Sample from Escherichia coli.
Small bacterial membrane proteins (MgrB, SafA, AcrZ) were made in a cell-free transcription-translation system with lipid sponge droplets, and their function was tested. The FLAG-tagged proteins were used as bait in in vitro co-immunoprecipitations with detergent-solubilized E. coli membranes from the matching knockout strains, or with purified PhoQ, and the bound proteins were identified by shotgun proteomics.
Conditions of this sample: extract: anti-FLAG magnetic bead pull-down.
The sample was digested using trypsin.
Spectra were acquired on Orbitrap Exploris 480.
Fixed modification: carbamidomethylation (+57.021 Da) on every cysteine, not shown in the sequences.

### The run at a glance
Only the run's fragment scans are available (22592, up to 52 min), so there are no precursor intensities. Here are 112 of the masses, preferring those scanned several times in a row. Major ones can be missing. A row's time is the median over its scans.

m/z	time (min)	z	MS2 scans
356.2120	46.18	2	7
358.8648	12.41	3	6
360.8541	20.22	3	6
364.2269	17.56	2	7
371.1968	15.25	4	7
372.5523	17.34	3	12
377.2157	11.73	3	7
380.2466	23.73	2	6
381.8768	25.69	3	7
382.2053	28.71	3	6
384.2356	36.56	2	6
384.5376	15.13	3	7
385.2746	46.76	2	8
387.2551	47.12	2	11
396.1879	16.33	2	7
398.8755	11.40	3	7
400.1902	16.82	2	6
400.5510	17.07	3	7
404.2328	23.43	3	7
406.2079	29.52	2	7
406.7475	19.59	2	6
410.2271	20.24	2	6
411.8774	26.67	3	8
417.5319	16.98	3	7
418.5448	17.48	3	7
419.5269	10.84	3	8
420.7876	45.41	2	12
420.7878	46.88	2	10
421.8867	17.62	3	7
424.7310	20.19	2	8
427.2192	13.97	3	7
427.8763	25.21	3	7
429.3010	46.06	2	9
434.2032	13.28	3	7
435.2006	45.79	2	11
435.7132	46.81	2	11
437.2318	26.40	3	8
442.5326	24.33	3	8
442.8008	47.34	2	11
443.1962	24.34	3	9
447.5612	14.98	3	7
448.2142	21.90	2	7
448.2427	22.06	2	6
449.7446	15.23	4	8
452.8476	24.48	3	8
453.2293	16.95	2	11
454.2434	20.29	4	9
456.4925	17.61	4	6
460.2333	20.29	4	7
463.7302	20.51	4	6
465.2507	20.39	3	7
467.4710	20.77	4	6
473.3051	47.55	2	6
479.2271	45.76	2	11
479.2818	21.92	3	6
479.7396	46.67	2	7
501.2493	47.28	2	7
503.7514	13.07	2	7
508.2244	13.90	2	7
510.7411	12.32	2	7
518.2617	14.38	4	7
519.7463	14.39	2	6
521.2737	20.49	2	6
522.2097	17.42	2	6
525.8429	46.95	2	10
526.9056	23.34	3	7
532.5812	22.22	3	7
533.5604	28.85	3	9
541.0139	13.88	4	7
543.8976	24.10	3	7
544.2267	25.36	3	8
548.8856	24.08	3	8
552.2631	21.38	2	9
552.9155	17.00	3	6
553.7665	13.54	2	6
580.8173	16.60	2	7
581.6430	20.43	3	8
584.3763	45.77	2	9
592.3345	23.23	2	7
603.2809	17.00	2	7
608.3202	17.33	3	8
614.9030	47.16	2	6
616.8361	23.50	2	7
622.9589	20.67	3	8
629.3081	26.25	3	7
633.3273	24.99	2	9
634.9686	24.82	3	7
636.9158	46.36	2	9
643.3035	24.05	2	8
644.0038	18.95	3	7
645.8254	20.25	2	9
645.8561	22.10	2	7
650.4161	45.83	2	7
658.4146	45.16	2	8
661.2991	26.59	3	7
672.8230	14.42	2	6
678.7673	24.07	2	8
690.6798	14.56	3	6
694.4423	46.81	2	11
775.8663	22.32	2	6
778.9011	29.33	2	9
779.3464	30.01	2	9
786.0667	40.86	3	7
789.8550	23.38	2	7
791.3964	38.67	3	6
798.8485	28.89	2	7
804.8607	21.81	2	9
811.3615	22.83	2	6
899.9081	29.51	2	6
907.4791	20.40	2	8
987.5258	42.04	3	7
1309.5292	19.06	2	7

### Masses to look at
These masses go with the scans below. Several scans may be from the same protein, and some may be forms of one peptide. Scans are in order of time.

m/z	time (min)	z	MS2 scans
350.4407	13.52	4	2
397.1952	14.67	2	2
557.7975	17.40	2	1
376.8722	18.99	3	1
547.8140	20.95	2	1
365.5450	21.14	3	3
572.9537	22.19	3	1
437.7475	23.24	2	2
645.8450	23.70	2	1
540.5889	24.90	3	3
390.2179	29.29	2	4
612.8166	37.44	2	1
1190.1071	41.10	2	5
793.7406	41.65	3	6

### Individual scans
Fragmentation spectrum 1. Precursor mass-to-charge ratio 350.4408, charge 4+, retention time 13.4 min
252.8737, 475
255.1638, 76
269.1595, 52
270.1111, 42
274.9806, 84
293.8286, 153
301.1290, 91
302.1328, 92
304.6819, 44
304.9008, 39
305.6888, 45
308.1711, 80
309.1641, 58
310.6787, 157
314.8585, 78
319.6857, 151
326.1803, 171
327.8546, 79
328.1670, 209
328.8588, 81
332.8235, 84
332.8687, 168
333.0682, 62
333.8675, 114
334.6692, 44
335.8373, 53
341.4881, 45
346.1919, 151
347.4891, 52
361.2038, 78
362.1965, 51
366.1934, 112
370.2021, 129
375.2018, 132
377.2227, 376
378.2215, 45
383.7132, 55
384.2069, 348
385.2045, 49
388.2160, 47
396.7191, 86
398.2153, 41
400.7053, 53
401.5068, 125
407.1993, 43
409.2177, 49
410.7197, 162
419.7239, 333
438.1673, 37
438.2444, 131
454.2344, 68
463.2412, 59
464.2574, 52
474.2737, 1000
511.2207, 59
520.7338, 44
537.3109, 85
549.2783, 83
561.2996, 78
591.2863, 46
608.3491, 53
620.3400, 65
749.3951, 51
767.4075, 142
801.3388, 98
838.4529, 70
Marked peaks: 377.2227 = y(3) | 474.2737 = y(4) | 561.2996 = y(5) | 438.2444 = b(4) | 537.3109 = b(5) | 269.1595 = b(5)++ | 319.6857 = b(6)++ | 767.4075 = b(7) | 384.2069 = b(7)++ | 838.4529 = b(8) | 419.7239 = b(8)++ | 463.2412 = b(9)++ | 309.1641 = b(9)+++ | 620.3400 = b(6)-H2O | 310.6787 = b(6)-H2O++ | 749.3951 = b(7)-H2O | 375.2018 = b(7)-H2O++ | 410.7197 = b(8)-H2O++ | 454.2344 = b(9)-H2O++ | 302.1328 = int(TEA) | 308.1711 = int(HAV) | 328.1670 = int(PMV) | 409.2177 = int(HAVT)
Peptide call: TKHAVTEASPMVK 99%
Protein: Small ribosomal subunit protein bS6 (rpsF, P0A4D1)

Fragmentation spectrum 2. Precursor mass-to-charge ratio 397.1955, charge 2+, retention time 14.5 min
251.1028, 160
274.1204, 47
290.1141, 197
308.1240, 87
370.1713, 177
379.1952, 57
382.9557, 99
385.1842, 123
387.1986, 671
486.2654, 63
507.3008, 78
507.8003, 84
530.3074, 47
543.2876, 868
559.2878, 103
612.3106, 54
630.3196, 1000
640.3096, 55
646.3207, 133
Marked peaks: 387.1986 = y(3) | 486.2654 = y(4) | 543.2876 = y(5) | 630.3196 = y(6) | 251.1028 = b(2) | 308.1240 = b(3) | 370.1713 = y(3)-NH3 | 612.3106 = y(6)-H2O | 290.1141 = b(3)-H2O
Peptide call: YSGVPDR 99%

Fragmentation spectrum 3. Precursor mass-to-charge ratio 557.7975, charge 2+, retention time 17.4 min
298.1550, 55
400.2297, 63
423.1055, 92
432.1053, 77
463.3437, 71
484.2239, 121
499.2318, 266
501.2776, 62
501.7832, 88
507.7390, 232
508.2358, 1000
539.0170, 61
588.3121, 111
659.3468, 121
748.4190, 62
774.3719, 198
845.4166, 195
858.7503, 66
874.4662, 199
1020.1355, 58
Marked peaks: 400.2297 = y(4) | 501.2776 = y(5) | 588.3121 = y(6) | 659.3468 = y(7) | 774.3719 = y(8) | 845.4166 = y(9)
Peptide call: GVIADASTPAGR 99%
Protein: Serine transporter (dlsT, Q8XAF5)

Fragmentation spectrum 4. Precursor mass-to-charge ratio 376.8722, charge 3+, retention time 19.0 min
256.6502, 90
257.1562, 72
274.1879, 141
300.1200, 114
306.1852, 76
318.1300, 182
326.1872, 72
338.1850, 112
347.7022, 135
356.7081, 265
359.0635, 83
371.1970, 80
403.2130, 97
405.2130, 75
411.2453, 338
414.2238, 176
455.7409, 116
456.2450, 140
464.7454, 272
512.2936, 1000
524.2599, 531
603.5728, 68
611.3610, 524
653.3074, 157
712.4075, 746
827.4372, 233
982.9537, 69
Marked peaks: 274.1879 = y(2) | 411.2453 = y(3) | 512.2936 = y(4) | 256.6502 = y(4)++ | 611.3610 = y(5) | 306.1852 = y(5)++ | 712.4075 = y(6) | 356.7081 = y(6)++ | 827.4372 = y(7) | 414.2238 = y(7)++ | 464.7454 = y(8)++ | 347.7022 = y(6)-H2O++ | 405.2130 = y(7)-H2O++ | 455.7409 = y(8)-H2O++ | 371.1970 = precursor-NH3+++ | 300.1200 = int(TDT-H2O) | 318.1300 = int(TDT)
Peptide call: SLTDTVTHVR 99%
Protein: Methyl-accepting chemotaxis protein II (tar, P07017)

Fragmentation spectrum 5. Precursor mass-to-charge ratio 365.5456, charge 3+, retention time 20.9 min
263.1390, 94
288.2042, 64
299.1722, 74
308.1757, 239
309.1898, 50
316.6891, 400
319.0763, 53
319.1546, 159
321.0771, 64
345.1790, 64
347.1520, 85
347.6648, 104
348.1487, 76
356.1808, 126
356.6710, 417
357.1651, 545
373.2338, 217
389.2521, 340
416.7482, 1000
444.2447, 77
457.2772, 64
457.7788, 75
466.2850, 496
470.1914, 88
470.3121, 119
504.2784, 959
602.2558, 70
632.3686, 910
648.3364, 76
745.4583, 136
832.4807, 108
Marked peaks: 288.2042 = y(2) | 389.2521 = y(3) | 504.2784 = y(4) | 632.3686 = y(5) | 316.6891 = y(5)++ | 745.4583 = y(6) | 373.2338 = y(6)++ | 832.4807 = y(7) | 416.7482 = y(7)++ | 466.2850 = y(8)++ | 263.1390 = b(2) | 308.1757 = y(5)-NH3++ | 457.2772 = y(8)-H2O++ | 345.1790 = b(6)-NH3++ | 444.2447 = int(SLKD) | 457.7788 = y(8)-H2O++ 13C
Peptide call: YVSLKDTIR 99%
Protein: ATP synthase subunit beta (atpD, P0ABB6)

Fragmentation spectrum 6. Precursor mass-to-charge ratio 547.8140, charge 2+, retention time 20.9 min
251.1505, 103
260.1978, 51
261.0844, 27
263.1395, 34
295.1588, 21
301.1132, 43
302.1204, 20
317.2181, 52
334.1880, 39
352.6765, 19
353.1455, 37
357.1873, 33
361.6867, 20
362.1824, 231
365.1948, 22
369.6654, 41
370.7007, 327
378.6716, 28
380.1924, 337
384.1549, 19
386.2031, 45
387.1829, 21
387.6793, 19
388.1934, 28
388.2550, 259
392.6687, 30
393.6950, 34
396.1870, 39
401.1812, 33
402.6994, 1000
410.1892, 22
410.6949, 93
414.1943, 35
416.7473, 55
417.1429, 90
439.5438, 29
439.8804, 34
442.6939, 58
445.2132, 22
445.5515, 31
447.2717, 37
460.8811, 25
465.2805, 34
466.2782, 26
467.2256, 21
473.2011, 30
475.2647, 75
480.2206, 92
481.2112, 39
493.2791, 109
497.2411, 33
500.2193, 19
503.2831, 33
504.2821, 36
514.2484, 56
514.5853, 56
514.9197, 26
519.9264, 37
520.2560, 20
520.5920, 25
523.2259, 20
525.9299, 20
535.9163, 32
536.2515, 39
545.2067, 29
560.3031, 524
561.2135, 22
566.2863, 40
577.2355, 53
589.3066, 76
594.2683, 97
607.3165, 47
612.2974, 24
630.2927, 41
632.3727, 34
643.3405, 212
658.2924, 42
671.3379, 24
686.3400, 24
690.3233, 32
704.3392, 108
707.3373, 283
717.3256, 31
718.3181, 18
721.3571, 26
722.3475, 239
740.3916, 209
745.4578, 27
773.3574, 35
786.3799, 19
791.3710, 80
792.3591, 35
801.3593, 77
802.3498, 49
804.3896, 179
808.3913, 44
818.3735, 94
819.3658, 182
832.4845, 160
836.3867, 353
The same neutral mass as scan 5, at another charge and at about the same time. The peaks in common include that scan's b(2), y(4), y(5), y(6), y(7), y(7)++ and y(8)++.
Marked peaks: 504.2821 = y(4) | 632.3727 = y(5) | 745.4578 = y(6) | 832.4845 = y(7) | 416.7473 = y(7)++ | 466.2782 = y(8)++ | 263.1395 = b(2)
Peptide call: YVSLKDTIR 90%
Protein: ATP synthase subunit beta (atpD, P0ABB6)

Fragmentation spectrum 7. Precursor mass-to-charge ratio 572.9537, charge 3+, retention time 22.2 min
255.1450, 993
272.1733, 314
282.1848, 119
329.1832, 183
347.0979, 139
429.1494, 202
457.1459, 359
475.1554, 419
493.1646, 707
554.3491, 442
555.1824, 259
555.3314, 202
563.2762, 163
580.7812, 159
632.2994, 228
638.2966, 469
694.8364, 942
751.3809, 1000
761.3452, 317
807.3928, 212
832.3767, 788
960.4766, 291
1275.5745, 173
Marked peaks: 632.2994 = y(5) | 761.3452 = y(6) | 832.3767 = y(7) | 960.4766 = y(8) | 580.7812 = y(10)++ | 1275.5745 = y(11) | 638.2966 = y(11)++ | 694.8364 = y(12)++ | 751.3809 = y(13)++ | 329.1832 = b(3)
Peptide call: SQILDEAKAEAEQER 99%
Protein: ATP synthase subunit b (atpF, P0ABA2)

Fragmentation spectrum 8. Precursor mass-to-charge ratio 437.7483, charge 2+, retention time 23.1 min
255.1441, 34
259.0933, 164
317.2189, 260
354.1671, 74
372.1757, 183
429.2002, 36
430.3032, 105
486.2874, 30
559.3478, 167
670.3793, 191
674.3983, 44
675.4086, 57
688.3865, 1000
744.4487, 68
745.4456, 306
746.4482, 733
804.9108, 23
Marked peaks: 317.2189 = y(3) | 430.3032 = y(4) | 559.3478 = y(5) | 688.3865 = y(6) | 670.3793 = y(6)-H2O | 259.0933 = int(EE) | 354.1671 = int(EEI-H2O) | 372.1757 = int(EEI)
Peptide call: SVEEILGK 95%
Protein: Small ribosomal subunit protein uS5 (rpsE, P0A7W3)

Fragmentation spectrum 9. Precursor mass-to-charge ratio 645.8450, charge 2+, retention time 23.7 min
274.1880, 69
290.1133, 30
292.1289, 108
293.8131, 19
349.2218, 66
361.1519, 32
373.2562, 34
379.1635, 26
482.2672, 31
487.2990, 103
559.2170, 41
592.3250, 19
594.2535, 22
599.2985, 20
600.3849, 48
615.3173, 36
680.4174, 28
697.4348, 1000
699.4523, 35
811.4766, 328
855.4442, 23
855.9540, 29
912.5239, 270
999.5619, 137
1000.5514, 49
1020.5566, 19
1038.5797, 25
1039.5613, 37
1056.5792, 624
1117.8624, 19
Marked peaks: 274.1880 = y(2) | 373.2562 = y(3) | 487.2990 = y(4) | 600.3849 = y(5) | 697.4348 = y(6) | 349.2218 = y(6)++ | 811.4766 = y(7) | 912.5239 = y(8) | 999.5619 = y(9) | 1056.5792 = y(10) | 292.1289 = b(3) | 379.1635 = b(4) | 594.2535 = b(6) | 680.4174 = y(6)-NH3 | 1038.5797 = y(10)-H2O | 1039.5613 = y(10)-NH3 | 361.1519 = b(4)-H2O
Peptide call: AYGSTNPINVVR 99%
Protein: Small ribosomal subunit protein uS5 (rpsE, P0A7W3)

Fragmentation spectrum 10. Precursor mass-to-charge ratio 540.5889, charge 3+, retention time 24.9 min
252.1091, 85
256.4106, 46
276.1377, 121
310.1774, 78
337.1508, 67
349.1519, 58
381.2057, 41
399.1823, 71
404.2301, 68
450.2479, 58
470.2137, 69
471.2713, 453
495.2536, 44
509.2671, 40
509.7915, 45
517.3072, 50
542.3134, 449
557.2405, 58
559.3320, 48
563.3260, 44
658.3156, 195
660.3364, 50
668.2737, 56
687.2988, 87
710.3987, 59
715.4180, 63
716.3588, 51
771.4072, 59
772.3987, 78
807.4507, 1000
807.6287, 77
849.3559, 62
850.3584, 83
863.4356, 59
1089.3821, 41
Marked peaks: 310.1774 = y(2) | 381.2057 = y(3) | 495.2536 = y(4) | 658.3156 = y(5) | 771.4072 = y(6) | 252.1091 = b(2) | 399.1823 = b(3) | 470.2137 = b(4) | 557.2405 = b(5) | 849.3559 = b(7) | 668.2737 = b(6)-H2O | 349.1519 = int(YNA)
Peptide call: NHFASEYIYNAYK 99%
Protein: Bifunctional aldehyde-alcohol dehydrogenase AdhE (adhE, P0A9Q8)

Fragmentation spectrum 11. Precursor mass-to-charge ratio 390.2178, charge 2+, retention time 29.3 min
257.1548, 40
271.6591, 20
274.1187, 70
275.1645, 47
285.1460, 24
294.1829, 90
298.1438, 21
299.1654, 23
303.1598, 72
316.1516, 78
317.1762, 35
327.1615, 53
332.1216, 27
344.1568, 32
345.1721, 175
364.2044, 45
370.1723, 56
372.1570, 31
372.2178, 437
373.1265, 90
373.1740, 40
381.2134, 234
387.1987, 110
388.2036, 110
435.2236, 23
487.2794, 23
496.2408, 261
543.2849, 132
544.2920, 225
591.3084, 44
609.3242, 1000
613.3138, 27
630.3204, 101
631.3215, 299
Marked peaks: 294.1829 = y(2) | 381.2134 = y(3) | 496.2408 = y(4) | 609.3242 = y(5) | 591.3084 = y(5)-H2O | 316.1516 = int(LDS)
Peptide call: GILDSFK 80%; else other 20%
Protein: ATP synthase subunit alpha (atpA, P0ABB2), if the peptide is right

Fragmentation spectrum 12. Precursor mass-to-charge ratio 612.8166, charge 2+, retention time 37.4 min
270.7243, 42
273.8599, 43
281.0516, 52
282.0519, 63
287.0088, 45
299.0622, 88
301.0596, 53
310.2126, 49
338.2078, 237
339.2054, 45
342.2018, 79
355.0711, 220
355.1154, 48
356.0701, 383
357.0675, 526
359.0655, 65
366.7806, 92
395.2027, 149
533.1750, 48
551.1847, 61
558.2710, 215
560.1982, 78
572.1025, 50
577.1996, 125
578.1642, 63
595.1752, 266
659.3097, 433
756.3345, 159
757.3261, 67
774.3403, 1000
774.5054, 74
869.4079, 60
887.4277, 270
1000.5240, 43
Marked peaks: 395.2027 = y(3) | 558.2710 = y(4) | 659.3097 = y(5) | 774.3403 = y(6) | 887.4277 = y(7) | 1000.5240 = y(8) | 338.2078 = b(3) | 756.3345 = y(6)-H2O | 757.3261 = y(6)-NH3 | 869.4079 = y(7)-H2O | 310.2126 = a(3) | 342.2018 = int(LLD)
Peptide call: [Gln->pyro-Glu]-QILLDTYYGR 99%
Protein: Bifunctional aldehyde-alcohol dehydrogenase AdhE (adhE, P0A9Q8)

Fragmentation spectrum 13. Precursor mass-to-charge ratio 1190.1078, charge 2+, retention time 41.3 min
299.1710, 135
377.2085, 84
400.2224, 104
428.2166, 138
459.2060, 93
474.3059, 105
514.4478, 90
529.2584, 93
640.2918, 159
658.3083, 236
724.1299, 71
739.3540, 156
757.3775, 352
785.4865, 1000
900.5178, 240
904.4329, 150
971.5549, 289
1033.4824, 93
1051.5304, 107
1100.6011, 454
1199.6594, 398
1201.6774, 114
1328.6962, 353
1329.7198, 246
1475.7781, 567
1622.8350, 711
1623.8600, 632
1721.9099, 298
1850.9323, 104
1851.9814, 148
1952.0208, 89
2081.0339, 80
Marked peaks: 474.3059 = y(4) | 785.4865 = y(7) | 900.5178 = y(8) | 971.5549 = y(9) | 1100.6011 = y(10) | 1199.6594 = y(11) | 1328.6962 = y(12) | 1475.7781 = y(13) | 1622.8350 = y(14) | 1721.9099 = y(15) | 1850.9323 = y(16) | 1952.0208 = y(17) | 2081.0339 = y(18) | 299.1710 = b(4) | 428.2166 = b(5) | 529.2584 = b(6) | 658.3083 = b(7) | 757.3775 = b(8) | 904.4329 = b(9) | 1051.5304 = b(10) | 640.2918 = b(7)-H2O | 739.3540 = b(8)-H2O | 1033.4824 = b(10)-H2O | 400.2224 = a(5) | 459.2060 = int(VETE)
Peptide call: AAGVETEVFFEVEADPTLSIVR 99%
Protein: Bifunctional aldehyde-alcohol dehydrogenase AdhE (adhE, P0A9Q8)

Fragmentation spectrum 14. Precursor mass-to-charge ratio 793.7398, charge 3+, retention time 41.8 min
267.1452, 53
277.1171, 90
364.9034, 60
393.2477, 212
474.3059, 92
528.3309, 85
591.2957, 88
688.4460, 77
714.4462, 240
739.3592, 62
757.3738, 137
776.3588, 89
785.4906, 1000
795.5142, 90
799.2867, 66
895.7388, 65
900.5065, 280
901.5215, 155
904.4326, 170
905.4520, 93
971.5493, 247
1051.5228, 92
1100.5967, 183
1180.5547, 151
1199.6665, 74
Same neutral mass as scan 13, at another charge and at about the same time. Shared peaks include scan 13's b(9), b(10), y(4), y(7), y(8), y(9), y(10) and y(11).
Marked peaks: 474.3059 = y(4) | 688.4460 = y(6) | 785.4906 = y(7) | 393.2477 = y(7)++ | 900.5065 = y(8) | 971.5493 = y(9) | 1100.5967 = y(10) | 1199.6665 = y(11) | 757.3738 = b(8) | 904.4326 = b(9) | 1051.5228 = b(10) | 1180.5547 = b(11) | 739.3592 = b(8)-H2O | 277.1171 = int(FE)
Peptide call: AAGVETEVFFEVEADPTLSIVR 90%
Protein: Bifunctional aldehyde-alcohol dehydrogenase AdhE (adhE, P0A9Q8)

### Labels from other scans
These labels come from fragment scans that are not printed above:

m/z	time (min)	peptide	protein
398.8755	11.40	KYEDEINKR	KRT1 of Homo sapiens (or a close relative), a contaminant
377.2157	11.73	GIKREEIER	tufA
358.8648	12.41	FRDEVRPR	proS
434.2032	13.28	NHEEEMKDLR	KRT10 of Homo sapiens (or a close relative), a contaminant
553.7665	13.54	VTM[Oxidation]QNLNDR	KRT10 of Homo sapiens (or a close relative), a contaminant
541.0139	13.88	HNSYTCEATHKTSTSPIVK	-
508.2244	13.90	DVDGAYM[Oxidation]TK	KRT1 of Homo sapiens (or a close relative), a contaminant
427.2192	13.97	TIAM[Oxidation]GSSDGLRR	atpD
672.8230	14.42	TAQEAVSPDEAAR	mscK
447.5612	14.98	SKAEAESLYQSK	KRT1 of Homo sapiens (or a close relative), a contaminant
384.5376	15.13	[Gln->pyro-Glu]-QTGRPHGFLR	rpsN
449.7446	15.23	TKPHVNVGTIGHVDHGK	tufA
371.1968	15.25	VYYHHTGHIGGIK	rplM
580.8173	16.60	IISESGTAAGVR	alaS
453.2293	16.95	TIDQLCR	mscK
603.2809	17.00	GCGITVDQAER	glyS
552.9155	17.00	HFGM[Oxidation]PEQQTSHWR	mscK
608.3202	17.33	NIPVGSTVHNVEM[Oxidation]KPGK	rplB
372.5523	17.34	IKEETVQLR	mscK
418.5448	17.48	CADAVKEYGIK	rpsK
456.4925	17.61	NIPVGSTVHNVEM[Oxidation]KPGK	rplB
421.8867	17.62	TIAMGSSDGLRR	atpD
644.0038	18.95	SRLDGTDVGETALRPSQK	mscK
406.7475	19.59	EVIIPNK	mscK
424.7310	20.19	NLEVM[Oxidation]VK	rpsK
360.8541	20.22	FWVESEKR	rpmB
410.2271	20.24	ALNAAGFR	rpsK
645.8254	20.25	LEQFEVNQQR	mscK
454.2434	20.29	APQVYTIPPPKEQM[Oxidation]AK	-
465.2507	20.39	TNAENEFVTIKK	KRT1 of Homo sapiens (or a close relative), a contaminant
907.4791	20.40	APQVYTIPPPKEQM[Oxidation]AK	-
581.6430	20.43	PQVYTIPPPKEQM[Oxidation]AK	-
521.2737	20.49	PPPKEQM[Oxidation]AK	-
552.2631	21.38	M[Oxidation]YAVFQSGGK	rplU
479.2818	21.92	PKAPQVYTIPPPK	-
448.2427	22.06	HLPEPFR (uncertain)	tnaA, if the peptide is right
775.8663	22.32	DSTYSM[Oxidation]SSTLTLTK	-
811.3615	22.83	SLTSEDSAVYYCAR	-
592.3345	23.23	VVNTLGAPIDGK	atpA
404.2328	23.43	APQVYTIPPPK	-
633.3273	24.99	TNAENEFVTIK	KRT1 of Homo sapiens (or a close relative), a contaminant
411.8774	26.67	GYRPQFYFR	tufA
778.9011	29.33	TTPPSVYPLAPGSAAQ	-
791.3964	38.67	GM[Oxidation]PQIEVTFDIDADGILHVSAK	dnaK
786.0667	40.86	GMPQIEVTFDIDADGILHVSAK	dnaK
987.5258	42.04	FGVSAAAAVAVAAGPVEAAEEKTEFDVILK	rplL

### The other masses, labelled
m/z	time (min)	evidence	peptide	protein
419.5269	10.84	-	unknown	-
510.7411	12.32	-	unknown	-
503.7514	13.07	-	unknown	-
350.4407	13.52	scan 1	TKHAVTEASPMVK	rpsF
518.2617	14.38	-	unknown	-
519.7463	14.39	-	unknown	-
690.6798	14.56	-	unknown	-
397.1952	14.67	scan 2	YSGVPDR	-
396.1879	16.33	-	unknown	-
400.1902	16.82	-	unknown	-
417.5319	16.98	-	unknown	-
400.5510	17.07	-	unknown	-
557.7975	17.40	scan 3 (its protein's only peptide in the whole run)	GVIADASTPAGR	dlsT (rests on one peptide)
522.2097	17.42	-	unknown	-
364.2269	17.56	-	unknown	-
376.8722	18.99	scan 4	SLTDTVTHVR	tar
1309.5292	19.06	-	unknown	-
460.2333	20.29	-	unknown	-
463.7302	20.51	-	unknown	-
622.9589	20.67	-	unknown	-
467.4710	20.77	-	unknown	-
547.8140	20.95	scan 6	YVSLKDTIR	atpD
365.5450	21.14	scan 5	YVSLKDTIR	atpD
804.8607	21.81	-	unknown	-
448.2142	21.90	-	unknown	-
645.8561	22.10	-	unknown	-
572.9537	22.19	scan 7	SQILDEAKAEAEQER	atpF
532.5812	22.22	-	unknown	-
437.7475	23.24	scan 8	SVEEILGK	rpsE
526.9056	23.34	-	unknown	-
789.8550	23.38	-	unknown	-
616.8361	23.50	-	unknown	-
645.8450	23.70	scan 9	AYGSTNPINVVR	rpsE
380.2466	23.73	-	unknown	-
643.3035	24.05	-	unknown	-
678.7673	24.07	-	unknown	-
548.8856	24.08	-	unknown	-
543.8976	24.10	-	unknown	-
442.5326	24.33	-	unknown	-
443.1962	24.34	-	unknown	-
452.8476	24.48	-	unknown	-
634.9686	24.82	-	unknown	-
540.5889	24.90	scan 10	NHFASEYIYNAYK	adhE
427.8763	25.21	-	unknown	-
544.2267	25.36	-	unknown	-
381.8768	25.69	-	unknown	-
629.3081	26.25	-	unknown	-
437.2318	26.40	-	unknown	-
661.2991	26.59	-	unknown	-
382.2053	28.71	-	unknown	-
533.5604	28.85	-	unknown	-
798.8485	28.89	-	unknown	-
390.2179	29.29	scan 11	GILDSFK (uncertain)	atpA, if the peptide is right
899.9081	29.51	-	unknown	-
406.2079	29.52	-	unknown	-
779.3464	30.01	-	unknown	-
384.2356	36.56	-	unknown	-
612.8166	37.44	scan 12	[Gln->pyro-Glu]-QILLDTYYGR	adhE
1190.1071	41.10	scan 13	AAGVETEVFFEVEADPTLSIVR	adhE
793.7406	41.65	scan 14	AAGVETEVFFEVEADPTLSIVR	adhE
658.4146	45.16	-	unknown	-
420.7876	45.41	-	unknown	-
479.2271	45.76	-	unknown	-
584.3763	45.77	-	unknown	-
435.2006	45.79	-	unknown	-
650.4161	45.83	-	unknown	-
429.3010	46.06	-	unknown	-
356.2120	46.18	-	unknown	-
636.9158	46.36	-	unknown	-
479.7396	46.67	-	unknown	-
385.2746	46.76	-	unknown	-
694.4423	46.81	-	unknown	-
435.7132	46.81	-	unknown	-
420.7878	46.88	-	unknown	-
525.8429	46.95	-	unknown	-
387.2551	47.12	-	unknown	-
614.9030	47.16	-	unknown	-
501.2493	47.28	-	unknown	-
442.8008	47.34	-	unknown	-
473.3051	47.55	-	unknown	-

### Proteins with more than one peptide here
- Scans 8 and 9: 2 peptides of Small ribosomal subunit protein uS5 (rpsE, P0A7W3). These scans cover residues 127-138 and 160-167 of its 167 residues.
- Scans 10, 12, 13 and 14: 3 peptides of Bifunctional aldehyde-alcohol dehydrogenase AdhE (adhE, P0A9Q8). These scans cover residues 69-81, 505-526 and 856-865 of its 891 residues.